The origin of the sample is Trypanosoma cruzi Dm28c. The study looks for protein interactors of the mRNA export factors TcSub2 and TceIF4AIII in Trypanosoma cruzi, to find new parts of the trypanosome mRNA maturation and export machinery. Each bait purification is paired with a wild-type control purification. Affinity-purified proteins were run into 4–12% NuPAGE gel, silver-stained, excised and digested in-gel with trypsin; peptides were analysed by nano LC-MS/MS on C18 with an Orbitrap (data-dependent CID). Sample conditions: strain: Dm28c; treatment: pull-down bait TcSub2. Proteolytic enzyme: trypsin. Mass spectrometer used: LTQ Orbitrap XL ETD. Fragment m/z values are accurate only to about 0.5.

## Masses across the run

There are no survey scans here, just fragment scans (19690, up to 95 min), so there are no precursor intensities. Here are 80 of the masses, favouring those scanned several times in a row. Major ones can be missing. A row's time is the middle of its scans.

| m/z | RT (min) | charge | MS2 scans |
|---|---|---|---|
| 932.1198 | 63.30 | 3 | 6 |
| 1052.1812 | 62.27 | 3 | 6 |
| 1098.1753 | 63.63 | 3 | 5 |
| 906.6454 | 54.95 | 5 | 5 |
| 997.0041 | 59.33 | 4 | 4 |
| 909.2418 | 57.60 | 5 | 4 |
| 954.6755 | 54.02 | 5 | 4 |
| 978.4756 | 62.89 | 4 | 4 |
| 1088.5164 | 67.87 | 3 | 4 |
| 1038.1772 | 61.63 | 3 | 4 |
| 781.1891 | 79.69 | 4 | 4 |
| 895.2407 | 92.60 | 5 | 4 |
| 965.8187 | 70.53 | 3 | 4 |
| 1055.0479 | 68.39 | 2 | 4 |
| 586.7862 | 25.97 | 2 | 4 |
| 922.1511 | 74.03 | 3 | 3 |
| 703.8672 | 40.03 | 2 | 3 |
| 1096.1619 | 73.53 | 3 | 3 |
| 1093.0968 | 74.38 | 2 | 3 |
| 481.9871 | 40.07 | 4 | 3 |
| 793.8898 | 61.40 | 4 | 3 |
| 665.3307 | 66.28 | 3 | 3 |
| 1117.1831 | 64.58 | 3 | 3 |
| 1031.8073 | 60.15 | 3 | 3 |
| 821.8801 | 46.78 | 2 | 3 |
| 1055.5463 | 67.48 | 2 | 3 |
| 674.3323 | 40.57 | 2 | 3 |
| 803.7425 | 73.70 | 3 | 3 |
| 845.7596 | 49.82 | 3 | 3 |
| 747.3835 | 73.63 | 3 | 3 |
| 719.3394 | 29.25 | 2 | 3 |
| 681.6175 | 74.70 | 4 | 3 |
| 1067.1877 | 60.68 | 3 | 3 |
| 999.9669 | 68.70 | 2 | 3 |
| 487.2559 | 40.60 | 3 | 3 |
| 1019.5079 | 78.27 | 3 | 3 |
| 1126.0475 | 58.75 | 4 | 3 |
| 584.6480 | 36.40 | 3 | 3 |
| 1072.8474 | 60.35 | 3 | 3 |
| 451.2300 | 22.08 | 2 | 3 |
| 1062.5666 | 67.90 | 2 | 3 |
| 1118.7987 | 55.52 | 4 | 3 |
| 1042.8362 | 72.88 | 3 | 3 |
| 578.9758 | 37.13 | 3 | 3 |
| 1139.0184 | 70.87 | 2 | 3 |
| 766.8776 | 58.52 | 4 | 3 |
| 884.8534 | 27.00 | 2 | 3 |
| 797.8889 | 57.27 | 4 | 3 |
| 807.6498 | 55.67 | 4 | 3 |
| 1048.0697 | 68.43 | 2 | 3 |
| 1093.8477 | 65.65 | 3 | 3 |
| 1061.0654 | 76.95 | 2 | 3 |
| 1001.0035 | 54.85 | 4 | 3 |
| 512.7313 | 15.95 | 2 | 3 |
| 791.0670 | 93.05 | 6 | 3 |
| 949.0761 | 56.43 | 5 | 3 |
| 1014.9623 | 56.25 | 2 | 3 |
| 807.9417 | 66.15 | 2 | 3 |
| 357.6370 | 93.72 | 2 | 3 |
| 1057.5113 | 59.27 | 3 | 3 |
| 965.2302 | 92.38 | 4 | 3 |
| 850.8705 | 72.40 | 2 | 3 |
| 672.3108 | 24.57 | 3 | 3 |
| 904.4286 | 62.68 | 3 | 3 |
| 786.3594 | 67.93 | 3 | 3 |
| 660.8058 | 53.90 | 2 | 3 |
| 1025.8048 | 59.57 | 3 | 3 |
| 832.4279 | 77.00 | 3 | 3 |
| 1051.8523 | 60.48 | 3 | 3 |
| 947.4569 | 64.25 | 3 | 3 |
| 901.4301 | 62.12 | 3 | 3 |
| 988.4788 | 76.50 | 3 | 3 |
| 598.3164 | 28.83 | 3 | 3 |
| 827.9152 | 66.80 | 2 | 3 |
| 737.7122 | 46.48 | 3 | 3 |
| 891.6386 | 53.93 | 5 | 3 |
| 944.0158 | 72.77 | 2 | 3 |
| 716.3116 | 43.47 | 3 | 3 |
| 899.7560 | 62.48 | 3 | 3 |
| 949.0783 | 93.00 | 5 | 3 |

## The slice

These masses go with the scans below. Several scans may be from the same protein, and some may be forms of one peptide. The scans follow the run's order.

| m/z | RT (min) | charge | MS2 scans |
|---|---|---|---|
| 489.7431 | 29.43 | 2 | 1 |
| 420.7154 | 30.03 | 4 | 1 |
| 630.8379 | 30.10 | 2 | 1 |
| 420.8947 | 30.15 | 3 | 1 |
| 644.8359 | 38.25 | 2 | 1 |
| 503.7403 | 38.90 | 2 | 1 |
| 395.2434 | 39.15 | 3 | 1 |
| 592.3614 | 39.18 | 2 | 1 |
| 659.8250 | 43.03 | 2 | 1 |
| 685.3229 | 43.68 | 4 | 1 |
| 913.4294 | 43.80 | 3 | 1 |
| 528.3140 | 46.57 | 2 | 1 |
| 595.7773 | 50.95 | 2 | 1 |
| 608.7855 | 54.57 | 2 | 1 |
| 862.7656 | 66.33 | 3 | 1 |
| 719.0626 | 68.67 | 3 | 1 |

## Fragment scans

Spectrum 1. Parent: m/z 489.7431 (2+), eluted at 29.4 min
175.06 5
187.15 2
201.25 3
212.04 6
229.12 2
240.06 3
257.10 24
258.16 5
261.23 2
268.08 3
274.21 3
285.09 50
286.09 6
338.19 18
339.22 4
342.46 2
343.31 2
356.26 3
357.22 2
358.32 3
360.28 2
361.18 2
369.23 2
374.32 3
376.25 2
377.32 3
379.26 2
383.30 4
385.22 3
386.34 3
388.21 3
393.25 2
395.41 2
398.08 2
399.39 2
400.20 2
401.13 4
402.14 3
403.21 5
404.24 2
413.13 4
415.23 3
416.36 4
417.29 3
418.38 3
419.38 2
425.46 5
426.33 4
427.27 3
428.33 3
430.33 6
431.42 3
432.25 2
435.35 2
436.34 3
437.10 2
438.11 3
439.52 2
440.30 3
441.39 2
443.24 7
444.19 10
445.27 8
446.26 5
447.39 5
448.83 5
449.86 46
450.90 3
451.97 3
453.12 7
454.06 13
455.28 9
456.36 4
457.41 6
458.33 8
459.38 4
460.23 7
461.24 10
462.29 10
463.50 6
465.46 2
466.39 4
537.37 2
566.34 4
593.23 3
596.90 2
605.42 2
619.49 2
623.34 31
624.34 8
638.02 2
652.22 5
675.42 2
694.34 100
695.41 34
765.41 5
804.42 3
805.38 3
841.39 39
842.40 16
Identified fragments:
y1	175.06
a2	257.10
b2	285.09
b3-H2O	338.19
b3	356.26
y3	403.21
b4	413.13
y4	566.34
y5	623.34
y5 isotope	624.34
b6	675.42
y6	694.34
y6 isotope	695.41
b7	804.42
y7	841.39
y7 isotope	842.40
First choice: HFAGYVER - near certain, 99%
Protein: RRM domain-containing protein (TCDM_04393, V5BL51)

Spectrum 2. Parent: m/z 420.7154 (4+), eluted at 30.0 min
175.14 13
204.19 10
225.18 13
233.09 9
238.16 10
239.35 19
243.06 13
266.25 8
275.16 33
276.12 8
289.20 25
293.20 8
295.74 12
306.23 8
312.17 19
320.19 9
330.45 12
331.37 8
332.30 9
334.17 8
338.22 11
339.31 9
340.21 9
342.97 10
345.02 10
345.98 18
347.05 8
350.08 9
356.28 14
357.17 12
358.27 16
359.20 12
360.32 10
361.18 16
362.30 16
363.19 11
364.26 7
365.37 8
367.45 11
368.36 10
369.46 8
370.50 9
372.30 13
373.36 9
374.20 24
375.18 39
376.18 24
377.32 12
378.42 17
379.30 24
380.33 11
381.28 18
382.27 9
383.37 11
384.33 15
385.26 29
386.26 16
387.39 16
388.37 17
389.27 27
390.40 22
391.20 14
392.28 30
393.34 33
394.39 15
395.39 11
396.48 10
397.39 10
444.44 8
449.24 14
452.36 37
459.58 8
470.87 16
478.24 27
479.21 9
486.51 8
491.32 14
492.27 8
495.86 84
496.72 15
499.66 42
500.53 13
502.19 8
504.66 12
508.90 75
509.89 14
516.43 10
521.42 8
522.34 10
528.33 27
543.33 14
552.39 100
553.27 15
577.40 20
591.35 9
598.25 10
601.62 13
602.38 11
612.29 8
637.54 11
Identified fragments:
y1	175.14
y2	312.17
y3	449.24
b5	478.24
b5 isotope	479.21
y8 2+	495.86
y9 2+	552.39
b6	577.40
y4	612.29
y11 2+	637.54
First choice: PATHAVLFSSGYHHR - near certain, 99%
Protein: RRM domain-containing protein (TCDM_04393, V5BL51)

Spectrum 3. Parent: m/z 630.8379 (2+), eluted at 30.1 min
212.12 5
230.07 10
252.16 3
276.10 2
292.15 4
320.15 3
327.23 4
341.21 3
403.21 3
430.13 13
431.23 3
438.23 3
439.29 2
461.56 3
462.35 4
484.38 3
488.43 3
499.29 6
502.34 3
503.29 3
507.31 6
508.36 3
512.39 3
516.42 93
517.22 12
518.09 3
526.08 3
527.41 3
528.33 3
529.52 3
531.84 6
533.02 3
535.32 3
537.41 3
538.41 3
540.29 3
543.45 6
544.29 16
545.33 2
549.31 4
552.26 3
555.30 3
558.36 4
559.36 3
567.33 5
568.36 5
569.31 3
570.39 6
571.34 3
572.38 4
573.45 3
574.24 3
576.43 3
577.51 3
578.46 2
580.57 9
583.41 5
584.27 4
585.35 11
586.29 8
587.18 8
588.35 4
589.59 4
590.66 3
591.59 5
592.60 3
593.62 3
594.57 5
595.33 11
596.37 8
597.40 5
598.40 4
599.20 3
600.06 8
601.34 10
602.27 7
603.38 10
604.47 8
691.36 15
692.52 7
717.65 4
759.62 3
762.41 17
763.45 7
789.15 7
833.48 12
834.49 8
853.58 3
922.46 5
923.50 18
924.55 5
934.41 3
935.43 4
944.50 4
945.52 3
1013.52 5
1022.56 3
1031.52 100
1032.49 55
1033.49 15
Identified fragments:
b2-H2O	212.12
b2	230.07
b3	327.23
y4	430.13
y4 isotope	431.23
b5	499.29
y10 2+	516.42
y5	544.29
y5 isotope	545.33
b6	570.39
b6 isotope	571.34
y11 2+	580.57
y6	691.36
y6 isotope	692.52
y7	762.41
y7 isotope	763.45
y8	833.48
y9	934.41
y10-H2O	1013.52
y10	1031.52
y10 isotope	1032.49
First choice: TKPTAAFNPTGR - near certain, 99%
Protein: RRM domain-containing protein (TCDM_04393, V5BL51)

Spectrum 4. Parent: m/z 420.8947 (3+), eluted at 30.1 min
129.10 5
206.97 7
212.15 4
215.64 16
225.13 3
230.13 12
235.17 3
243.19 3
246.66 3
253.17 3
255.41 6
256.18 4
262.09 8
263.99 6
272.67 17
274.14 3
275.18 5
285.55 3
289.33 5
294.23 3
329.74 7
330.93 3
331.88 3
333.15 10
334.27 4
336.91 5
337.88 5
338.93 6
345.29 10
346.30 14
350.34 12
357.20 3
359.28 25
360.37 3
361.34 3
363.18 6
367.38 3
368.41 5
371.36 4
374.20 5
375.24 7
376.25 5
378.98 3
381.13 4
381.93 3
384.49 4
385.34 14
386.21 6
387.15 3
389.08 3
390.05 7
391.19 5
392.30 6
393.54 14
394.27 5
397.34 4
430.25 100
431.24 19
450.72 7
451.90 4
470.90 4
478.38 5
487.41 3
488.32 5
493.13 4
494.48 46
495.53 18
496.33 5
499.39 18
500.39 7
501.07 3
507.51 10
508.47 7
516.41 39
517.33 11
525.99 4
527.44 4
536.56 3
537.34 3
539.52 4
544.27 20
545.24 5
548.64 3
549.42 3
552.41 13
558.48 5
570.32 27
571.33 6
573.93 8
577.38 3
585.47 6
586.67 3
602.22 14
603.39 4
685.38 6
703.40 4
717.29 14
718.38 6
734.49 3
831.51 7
The same neutral mass as scan 3, in a different charge state and at about the same time. The peaks in common include that scan's b2, b5, b6, y4, y5 and y10 2+.
Identified fragments:
b2-H2O	212.15
y4 2+	215.64
b2	230.13
y5 2+	272.67
y3	333.15
y6 2+	346.30
b7-H2O 2+	350.34
b7 2+	359.28
y4	430.25
y4 isotope	431.24
b5	499.39
b5 isotope	500.39
y10 2+	516.41
y5	544.27
y5 isotope	545.24
b6	570.32
b7	717.29
b7 isotope	718.38
b8	831.51
First choice: TKPTAAFNPTGR - near certain, 99%
Protein: RRM domain-containing protein (TCDM_04393, V5BL51)

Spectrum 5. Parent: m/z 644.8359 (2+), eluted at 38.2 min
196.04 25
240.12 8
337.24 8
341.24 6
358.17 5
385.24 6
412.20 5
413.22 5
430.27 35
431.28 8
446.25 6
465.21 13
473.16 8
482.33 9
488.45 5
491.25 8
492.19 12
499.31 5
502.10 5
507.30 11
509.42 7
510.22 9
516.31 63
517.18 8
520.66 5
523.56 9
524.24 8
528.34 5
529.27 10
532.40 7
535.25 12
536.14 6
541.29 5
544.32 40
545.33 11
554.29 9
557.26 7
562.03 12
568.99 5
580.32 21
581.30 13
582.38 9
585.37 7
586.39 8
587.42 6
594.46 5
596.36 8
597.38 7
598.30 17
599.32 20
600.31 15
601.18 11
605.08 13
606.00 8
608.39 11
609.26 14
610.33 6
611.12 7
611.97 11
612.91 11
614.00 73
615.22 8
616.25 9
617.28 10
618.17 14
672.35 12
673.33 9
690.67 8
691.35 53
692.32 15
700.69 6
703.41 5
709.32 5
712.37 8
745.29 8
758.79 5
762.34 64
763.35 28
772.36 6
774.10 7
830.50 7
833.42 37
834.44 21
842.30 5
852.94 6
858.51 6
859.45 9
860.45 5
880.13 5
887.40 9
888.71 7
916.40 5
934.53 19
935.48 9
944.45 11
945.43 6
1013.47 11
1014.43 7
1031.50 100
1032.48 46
Against scan 4, this peptide measures about 27.99 Da heavier. The peaks in common include that scan's y4, y5 and y10 2+. Shifted by that mass: that scan's b6 to 598.30, b8 to 859.45.
Identified fragments:
b2-H2O	240.12
b3-H2O or y6-H2O 2+	337.24
y4-H2O	412.20
y4	430.27
y4 isotope	431.28
a5	499.31
b5-H2O	509.42
b5-NH3	510.22
y10 2+	516.31
y5	544.32
y5 isotope	545.33
b6-H2O or y11 2+	580.32
b6	598.30
y6	691.35
y6 isotope	692.32
y7	762.34
y7 isotope	763.35
y8	833.42
y8 isotope	834.44
b8-NH3	842.30
b8	859.45
b8 isotope	860.45
y9-H2O	916.40
y9	934.53
y9 isotope	935.48
y10-H2O	1013.47
y10	1031.50
y10 isotope	1032.48
First choice: (fo)-TKPTAAFNPTGR - toss-up, 55%; or TK(fo)PTAAFNPTGR - long shot, 20%; or T(fo)KPTAAFNPTGR - long shot, 10%
Protein: RRM domain-containing protein (TCDM_04393, V5BL51)

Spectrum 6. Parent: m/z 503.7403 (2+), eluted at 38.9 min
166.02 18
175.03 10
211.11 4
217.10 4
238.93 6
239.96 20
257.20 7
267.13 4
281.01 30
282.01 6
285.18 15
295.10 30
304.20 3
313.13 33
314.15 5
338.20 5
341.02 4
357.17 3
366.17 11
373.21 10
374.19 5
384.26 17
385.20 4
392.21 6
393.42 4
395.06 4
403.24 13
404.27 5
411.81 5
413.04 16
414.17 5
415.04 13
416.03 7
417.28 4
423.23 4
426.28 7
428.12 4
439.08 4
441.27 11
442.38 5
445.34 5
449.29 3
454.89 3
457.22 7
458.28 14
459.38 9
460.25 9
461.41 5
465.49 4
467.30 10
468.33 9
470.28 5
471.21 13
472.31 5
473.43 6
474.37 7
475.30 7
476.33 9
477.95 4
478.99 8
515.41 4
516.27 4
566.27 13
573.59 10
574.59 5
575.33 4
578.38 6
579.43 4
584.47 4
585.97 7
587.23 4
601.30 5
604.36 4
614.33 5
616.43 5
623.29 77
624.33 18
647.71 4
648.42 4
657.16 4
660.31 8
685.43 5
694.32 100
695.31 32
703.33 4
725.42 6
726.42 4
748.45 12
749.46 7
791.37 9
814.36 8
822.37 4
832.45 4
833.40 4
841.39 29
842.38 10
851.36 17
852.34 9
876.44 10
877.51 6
Relative to scan 1, the neutral mass is about 27.99 Da heavier. Recurring here: that scan's y1, y3, y4, y5, y6 and y7. Moved by the same mass: that scan's b2 to 313.13, b3 to 384.26, b4 to 441.27, b6 to 703.33.
Identified fragments:
b1	166.02
y1	175.03
a2	285.18
b2-H2O	295.10
y2	304.20
b2	313.13
b3-H2O	366.17
b3	384.26
y3	403.24
y3 isotope	404.27
b4-H2O	423.23
b4	441.27
y4	566.27
y5	623.29
y5 isotope	624.33
y6	694.32
y6 isotope	695.31
b6	703.33
b7-H2O	814.36
y7	841.39
y7 isotope	842.38
First choice: (fo)-HFAGYVER - very likely, 90%
Protein: RRM domain-containing protein (TCDM_04393, V5BL51)

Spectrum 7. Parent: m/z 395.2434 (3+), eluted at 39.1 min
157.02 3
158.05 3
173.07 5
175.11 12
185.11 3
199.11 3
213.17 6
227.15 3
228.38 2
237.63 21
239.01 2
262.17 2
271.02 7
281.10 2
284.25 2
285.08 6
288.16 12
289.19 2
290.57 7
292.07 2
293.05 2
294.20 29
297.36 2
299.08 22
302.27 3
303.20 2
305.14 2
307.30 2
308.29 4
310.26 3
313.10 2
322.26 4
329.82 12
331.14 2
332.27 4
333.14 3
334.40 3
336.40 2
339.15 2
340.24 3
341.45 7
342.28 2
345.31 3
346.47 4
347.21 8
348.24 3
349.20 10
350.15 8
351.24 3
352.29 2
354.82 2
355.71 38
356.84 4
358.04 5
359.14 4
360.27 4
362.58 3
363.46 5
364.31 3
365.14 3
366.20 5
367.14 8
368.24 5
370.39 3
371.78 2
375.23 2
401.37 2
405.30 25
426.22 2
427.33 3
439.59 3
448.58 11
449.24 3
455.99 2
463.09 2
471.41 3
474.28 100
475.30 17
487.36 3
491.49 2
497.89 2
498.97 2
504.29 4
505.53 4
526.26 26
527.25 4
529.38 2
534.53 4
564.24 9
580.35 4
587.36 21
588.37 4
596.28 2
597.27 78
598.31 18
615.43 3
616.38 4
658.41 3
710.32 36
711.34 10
Identified fragments:
y1	175.11
y4 2+	237.63
y2	288.16
y5 2+	294.20
b6 2+	299.08
y6 2+	329.82
b3	340.24
b7 2+	355.71
y3	375.23
b8 2+	405.30
b9 2+	448.58
y4	474.28
y4 isotope	475.30
b5	526.26
b5 isotope	527.25
y5	587.36
y5 isotope	588.37
b6	597.27
b6 isotope	598.31
y6	658.41
b7	710.32
b7 isotope	711.34
First choice: KNPSVAIVSLR - near certain, 99%
Protein: RRM domain-containing protein (TCDM_04393, V5BL51)

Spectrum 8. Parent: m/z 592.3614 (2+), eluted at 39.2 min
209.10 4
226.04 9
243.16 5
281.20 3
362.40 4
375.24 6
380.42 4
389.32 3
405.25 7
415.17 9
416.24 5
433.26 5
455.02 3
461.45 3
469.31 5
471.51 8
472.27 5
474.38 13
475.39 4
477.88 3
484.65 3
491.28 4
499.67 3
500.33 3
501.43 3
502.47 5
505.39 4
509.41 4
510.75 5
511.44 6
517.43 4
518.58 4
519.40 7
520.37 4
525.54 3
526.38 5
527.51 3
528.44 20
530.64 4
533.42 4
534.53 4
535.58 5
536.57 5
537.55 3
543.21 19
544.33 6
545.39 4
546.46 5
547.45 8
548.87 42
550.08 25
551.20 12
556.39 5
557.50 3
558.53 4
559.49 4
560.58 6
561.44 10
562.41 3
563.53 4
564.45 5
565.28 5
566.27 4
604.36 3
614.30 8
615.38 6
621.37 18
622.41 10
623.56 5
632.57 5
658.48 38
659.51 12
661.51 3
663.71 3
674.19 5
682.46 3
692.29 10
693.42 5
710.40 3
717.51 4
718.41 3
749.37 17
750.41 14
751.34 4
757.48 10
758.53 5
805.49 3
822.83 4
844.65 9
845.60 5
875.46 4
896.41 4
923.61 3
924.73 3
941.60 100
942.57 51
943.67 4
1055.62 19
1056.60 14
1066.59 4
The same neutral mass as scan 7, at another charge and at about the same time. Shared peaks include that scan's b5, b7, y3, y4 and y6.
Identified fragments:
b2-NH3	226.04
b2	243.16
y3	375.24
y9 2+	471.51
y4	474.38
y4 isotope	475.39
b5	526.38
y10 2+	528.44
y6	658.48
y6 isotope	659.51
b7	710.40
y7	757.48
y7 isotope	758.53
y8	844.65
y8 isotope	845.60
y9-H2O	923.61
y9	941.60
y9 isotope	942.57
y10	1055.62
y10 isotope	1056.60
First choice: KNPSVAIVSLR - very likely, 95%
Protein: RRM domain-containing protein (TCDM_04393, V5BL51)

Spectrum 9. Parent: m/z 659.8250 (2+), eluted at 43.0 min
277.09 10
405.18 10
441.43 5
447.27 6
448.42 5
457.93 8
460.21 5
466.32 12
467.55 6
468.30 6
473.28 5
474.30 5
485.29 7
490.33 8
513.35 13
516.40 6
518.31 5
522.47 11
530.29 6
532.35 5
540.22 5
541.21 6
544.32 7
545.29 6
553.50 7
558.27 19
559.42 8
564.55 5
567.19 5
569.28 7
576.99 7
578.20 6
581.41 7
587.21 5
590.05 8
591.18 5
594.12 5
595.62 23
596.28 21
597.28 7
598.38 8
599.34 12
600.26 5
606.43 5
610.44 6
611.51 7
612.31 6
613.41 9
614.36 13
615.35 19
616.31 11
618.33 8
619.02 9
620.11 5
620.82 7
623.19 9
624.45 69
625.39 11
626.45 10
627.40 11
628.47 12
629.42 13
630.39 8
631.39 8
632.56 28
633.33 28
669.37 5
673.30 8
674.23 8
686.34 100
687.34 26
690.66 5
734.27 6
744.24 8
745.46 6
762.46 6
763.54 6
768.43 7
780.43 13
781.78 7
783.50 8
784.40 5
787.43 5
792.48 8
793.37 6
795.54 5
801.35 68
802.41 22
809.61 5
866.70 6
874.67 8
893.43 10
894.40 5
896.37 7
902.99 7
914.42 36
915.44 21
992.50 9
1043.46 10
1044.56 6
Identified fragments:
b4	405.18
y7 2+	457.93
y3	466.32
b5	518.31
y8 2+	522.47
b6-H2O or y10-H2O 2+	615.35
y10 2+	624.45
y4	629.42
y5-NH3	669.37
y5	686.34
y5 isotope	687.34
y6	801.35
y6 isotope	802.41
y7	914.42
y7 isotope	915.44
y8	1043.46
y8 isotope	1044.56
First choice: AGFELDGYYRK - near certain, 99%
Protein: RRM domain-containing protein (TCDM_04393, V5BL51)

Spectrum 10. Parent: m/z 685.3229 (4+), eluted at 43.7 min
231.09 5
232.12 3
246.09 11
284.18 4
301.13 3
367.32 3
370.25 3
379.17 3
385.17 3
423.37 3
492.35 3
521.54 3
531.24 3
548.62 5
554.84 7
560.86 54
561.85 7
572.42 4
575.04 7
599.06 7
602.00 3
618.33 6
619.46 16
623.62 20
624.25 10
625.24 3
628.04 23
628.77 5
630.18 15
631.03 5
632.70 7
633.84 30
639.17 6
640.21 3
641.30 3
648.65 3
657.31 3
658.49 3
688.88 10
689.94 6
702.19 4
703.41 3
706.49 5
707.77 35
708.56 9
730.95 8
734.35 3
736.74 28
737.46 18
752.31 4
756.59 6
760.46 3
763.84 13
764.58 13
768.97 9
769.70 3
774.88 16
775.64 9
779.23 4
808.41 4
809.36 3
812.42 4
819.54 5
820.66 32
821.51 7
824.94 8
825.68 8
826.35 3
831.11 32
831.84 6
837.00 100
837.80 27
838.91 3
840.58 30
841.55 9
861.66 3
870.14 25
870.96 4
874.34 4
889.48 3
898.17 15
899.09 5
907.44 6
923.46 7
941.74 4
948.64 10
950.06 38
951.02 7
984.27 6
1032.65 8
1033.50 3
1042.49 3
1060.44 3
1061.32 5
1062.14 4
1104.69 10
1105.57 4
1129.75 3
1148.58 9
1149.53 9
Identified fragments:
b2	231.09
b4	531.24
y15 3+	560.86
b5	618.33
b6-H2O	657.31
y19 3+	688.88
y20 3+	707.77
y21 3+	736.74
b15 2+	768.97
y22 3+	774.88
y23 3+	837.00
y15 2+	840.58
y16 2+	898.17
y17 2+ or b18 2+	948.64
y19 2+	1032.65
y21 2+	1104.69
First choice: TEWNSGPATDPATHAVLFSSGYHHR - near certain, 99%
Protein: RRM domain-containing protein (TCDM_04393, V5BL51)

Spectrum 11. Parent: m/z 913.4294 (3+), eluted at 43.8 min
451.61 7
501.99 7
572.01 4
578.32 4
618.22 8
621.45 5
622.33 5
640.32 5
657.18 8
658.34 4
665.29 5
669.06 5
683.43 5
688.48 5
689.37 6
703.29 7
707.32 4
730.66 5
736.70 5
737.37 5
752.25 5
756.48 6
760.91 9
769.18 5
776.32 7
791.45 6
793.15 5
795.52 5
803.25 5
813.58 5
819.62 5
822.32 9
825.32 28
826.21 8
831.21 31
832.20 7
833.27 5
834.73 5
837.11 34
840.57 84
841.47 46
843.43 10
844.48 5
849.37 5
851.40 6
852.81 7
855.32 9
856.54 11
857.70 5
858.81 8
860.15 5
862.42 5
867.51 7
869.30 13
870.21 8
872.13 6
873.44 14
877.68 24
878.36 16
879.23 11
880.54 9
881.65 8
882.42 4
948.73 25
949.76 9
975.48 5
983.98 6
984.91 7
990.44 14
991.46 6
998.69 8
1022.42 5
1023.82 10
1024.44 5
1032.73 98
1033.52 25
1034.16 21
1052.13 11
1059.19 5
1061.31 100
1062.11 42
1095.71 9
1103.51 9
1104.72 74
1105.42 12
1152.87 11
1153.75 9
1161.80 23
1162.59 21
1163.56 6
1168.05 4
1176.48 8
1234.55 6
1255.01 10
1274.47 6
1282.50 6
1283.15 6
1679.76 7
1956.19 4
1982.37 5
Same neutral mass as scan 10, in a different charge state and at about the same time. Recurring here: that scan's b5, y15 2+, y19 2+, y21 2+ and y23 3+.
Identified fragments:
b5	618.22
b6-H2O	657.18
b8-H2O or y7-H2O	825.32
y23 3+	837.11
y15 2+	840.57
y7 or b8	843.43
y17 2+ or b18 2+	948.73
y18 2+	983.98
y8	990.44
y8 isotope	991.46
y19-H2O 2+ or y19-NH3 2+	1023.82
y19 2+	1032.73
y20-H2O 2+	1052.13
y20 2+	1061.31
y21-H2O 2+	1095.71
y9	1103.51
y21 2+	1104.72
y22-H2O 2+ or y22-NH3 2+	1152.87
y22 2+	1161.80
y23 2+	1255.01
b24 2+	1282.50
y15	1679.76
First choice: TEWNSGPATDPATHAVLFSSGYHHR - near certain, 99%
Protein: RRM domain-containing protein (TCDM_04393, V5BL51)

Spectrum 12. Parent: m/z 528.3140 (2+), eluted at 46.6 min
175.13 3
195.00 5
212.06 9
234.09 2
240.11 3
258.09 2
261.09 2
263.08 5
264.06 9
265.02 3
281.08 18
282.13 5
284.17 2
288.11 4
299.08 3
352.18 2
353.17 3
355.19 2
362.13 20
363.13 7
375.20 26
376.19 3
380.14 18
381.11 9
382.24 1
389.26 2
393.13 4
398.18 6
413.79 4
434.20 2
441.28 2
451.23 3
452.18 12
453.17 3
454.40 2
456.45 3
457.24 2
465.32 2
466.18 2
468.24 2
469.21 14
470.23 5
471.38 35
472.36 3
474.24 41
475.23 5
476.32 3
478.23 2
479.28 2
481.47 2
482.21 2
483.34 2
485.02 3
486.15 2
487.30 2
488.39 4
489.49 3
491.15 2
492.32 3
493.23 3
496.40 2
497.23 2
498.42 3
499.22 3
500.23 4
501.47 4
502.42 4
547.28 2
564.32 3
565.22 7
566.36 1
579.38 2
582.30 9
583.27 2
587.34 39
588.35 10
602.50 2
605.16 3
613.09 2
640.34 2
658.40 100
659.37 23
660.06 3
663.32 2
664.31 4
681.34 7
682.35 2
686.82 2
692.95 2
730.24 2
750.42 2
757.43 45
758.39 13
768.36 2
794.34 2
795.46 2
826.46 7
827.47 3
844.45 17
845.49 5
Compared with scan 8, the neutral mass is about 128.09 Da lighter. The peaks in common include that scan's y3, y4, y6, y7, y8 and y9 2+. Shifted by that mass: that scan's b5 to 398.18 (b4 here), b7 to 582.30 (b6 here).
Identified fragments:
y1	175.13
b2-NH3	195.00
b2	212.06
b3-H2O	281.08
y2	288.11
b3	299.08
y3	375.20
y3 isotope	376.19
b4-H2O	380.14
b4	398.18
b5-H2O	451.23
b5-NH3	452.18
b5-NH3 isotope	453.17
b5	469.21
b5 isotope	470.23
y9 2+	471.38
y4	474.24
y4 isotope	475.23
b6-H2O	564.32
b6-NH3	565.22
b6-NH3 isotope	566.36
b6	582.30
b6 isotope	583.27
y5	587.34
y5 isotope	588.35
y6-H2O	640.34
y6	658.40
y6 isotope	659.37
b7-NH3	664.31
b7	681.34
b7 isotope	682.35
y7	757.43
y7 isotope	758.39
b8	768.36
y8-H2O	826.46
y8	844.45
y8 isotope	845.49
First choice: NPSVAIVSLR - near certain, 99%
Protein: RRM domain-containing protein (TCDM_04393, V5BL51)

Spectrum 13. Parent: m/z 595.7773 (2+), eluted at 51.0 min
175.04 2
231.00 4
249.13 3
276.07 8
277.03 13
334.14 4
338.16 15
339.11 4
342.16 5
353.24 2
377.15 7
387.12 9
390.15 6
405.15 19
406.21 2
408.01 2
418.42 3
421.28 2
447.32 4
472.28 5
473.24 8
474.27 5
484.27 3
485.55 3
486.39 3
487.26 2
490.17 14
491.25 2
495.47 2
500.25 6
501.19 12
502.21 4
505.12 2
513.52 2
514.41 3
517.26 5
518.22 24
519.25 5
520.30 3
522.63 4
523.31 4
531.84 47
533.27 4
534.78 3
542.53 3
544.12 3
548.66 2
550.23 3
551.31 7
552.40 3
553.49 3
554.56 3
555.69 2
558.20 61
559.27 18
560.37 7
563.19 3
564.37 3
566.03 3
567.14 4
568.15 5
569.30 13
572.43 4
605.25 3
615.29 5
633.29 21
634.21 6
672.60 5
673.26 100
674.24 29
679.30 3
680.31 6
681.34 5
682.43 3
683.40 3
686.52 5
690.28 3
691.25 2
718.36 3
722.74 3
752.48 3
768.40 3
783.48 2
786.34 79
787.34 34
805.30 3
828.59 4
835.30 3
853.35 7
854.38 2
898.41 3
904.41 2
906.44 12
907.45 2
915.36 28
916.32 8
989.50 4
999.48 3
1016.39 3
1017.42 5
Compared with scan 9, the neutral mass is about 128.10 Da lighter. Shared peaks include that scan's b4 and b5. Moved by the same mass: scan 9's y3 to 338.16 (y2 here), y4 to 501.19 (y3 here), y5 to 558.20 (y4 here), y6 to 673.26 (y5 here), y7 to 786.34 (y6 here).
Identified fragments:
y1	175.04
b3	276.07
y2	338.16
a4	377.15
b4-H2O	387.12
b4	405.15
b4 isotope	406.21
b5-H2O	500.25
y3	501.19
y3 isotope	502.21
b5	518.22
b5 isotope	519.25
y8 2+	531.84
y4	558.20
y4 isotope	559.27
b6-H2O	615.29
b6	633.29
b6 isotope	634.21
y5	673.26
y5 isotope	674.24
b7	690.28
y6	786.34
y6 isotope	787.34
b8-H2O	835.30
b8	853.35
b8 isotope	854.38
y7	915.36
y7 isotope	916.32
b9	1016.39
First choice: AGFELDGYYR - near certain, 99%
Protein: RRM domain-containing protein (TCDM_04393, V5BL51)

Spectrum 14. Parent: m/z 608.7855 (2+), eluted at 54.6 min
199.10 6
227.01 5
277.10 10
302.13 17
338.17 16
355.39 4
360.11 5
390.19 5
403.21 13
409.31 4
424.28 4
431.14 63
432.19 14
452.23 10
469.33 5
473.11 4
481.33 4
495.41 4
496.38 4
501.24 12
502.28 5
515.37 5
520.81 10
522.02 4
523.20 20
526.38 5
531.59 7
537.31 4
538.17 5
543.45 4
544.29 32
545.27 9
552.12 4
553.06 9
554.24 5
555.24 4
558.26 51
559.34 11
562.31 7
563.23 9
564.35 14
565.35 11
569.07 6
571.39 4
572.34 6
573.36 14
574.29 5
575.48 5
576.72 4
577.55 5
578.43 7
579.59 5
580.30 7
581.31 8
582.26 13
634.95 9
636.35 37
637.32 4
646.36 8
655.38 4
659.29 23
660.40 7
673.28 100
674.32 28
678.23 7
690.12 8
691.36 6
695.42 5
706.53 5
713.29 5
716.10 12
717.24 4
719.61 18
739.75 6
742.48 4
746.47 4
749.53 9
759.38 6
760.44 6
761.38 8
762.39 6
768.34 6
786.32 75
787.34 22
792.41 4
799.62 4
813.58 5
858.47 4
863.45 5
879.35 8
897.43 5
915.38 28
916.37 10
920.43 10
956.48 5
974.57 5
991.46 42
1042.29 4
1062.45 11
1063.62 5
Against scan 13, this peptide measures about 26.02 Da heavier. The peaks in common include scan 13's y2, y3, y4, y5, y6 and y7. Shifted by that mass: that scan's b3 to 302.13, b4 to 431.14, b5 to 544.29, b6 to 659.29, b8 to 879.35.
Identified fragments:
b3	302.13
y2	338.17
a4	403.21
b4	431.14
b4 isotope	432.19
y3	501.24
y3 isotope	502.28
b5	544.29
b5 isotope	545.27
y4	558.26
y4 isotope	559.34
b6	659.29
b6 isotope	660.40
y5	673.28
y5 isotope	674.32
y6-H2O	768.34
y6	786.32
y6 isotope	787.34
b8	879.35
y7-H2O	897.43
y7	915.38
y7 isotope	916.37
y8	1062.45
y8 isotope	1063.62
First choice: (+26)-AGFELDGYYR - very likely, 85%; or anything else - long shot, 15%
Protein: RRM domain-containing protein (TCDM_04393, V5BL51)

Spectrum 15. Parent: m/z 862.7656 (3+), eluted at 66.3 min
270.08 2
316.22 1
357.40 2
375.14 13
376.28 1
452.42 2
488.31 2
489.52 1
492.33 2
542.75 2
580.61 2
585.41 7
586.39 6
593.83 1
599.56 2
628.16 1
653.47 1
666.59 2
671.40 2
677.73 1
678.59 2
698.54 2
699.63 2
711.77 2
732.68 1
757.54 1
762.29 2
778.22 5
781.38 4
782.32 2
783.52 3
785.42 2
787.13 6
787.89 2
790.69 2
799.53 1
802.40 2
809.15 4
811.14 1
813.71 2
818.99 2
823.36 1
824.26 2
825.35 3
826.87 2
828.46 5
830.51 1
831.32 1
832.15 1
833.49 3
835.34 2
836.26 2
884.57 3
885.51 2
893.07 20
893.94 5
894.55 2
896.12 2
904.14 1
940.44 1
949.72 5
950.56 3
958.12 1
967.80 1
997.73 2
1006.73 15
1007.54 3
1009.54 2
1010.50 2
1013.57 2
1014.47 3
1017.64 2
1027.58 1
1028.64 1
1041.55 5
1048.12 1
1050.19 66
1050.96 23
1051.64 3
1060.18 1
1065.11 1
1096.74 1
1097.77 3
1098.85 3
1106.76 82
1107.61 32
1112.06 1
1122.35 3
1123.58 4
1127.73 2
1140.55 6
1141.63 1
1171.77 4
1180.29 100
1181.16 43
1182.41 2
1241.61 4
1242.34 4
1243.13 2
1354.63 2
Identified fragments:
b3	375.14
b3 isotope	376.28
y6	781.38
y6 isotope	782.32
b7-NH3	785.42
b7	802.40
y15 2+	893.07
y16 2+	949.72
y17 2+	1006.73
b9-H2O	1014.47
y18 2+	1050.19
y19 2+	1106.76
y20 2+	1180.29
First choice: NLFISNLTESITDEDIKEEFTK - near certain, 99%
Protein: RRM domain-containing protein (TCDM_04393, V5BL51)

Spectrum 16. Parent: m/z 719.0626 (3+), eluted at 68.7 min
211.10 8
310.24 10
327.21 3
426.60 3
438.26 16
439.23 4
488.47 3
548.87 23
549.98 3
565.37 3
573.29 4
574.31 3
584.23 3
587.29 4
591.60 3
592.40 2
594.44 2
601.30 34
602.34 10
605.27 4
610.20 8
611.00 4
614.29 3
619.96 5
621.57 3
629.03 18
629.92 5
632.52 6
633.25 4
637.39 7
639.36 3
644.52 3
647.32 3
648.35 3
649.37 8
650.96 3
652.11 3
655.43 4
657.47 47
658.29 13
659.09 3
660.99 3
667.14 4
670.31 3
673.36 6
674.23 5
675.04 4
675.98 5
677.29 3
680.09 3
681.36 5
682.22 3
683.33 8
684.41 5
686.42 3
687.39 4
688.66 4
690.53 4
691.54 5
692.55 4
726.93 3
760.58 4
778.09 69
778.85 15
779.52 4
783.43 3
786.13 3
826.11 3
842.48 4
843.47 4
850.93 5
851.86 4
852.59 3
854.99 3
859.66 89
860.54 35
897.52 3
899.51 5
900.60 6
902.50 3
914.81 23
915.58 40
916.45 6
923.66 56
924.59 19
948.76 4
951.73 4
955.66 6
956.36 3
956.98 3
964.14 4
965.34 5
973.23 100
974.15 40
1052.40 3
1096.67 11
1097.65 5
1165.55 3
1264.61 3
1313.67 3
Identified fragments:
b2	211.10
b3	310.24
b4	438.26
b4 isotope	439.23
y10 2+	548.87
b5	601.30
b5 isotope	602.34
y11 2+	629.03
y12 2+	657.47
y14 2+	778.09
b7	842.48
y8	852.59
y15 2+	859.66
b8	899.51
y16-H2O 2+ or y16-NH3 2+	914.81
y16 2+	923.66
y17 2+	973.23
y10	1096.67
y10 isotope	1097.65
y12	1313.67
First choice: (+26)-LAVQYLQGC(cam)PFHGATLLLK - very likely, 85%; or anything else - long shot, 15%
Protein: RRM domain-containing protein (TCDM_04393, V5BL51)

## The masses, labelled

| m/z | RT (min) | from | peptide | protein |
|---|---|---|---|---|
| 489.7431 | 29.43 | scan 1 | HFAGYVER | RRM domain-containing protein (V5BL51) |
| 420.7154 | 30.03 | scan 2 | PATHAVLFSSGYHHR | RRM domain-containing protein (V5BL51) |
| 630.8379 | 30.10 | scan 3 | TKPTAAFNPTGR | RRM domain-containing protein (V5BL51) |
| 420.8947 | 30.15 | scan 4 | TKPTAAFNPTGR | RRM domain-containing protein (V5BL51) |
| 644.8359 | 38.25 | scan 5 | (fo)-TKPTAAFNPTGR (site uncertain) | RRM domain-containing protein (V5BL51) |
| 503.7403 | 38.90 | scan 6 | (fo)-HFAGYVER | RRM domain-containing protein (V5BL51) |
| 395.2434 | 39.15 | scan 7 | KNPSVAIVSLR | RRM domain-containing protein (V5BL51) |
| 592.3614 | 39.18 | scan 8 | KNPSVAIVSLR | RRM domain-containing protein (V5BL51) |
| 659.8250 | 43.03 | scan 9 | AGFELDGYYRK | RRM domain-containing protein (V5BL51) |
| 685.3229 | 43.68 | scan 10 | TEWNSGPATDPATHAVLFSSGYHHR | RRM domain-containing protein (V5BL51) |
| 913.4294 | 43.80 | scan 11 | TEWNSGPATDPATHAVLFSSGYHHR | RRM domain-containing protein (V5BL51) |
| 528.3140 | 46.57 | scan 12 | NPSVAIVSLR | RRM domain-containing protein (V5BL51) |
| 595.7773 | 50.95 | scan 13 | AGFELDGYYR | RRM domain-containing protein (V5BL51) |
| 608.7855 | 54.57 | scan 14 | (+26)-AGFELDGYYR | RRM domain-containing protein (V5BL51) |
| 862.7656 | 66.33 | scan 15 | NLFISNLTESITDEDIKEEFTK | RRM domain-containing protein (V5BL51) |
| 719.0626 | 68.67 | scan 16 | (+26)-LAVQYLQGC(cam)PFHGATLLLK | RRM domain-containing protein (V5BL51) |

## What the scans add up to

- Scans 1, 2, 3, 4, 5, 6, 7, 8, 9, 10, 11, 12, 13, 14, 15 and 16: 10 peptides of RRM domain-containing protein (TCDM_04393, V5BL51). These scans cover residues 316-342, 346-382 and 388-430 of its 490 residues.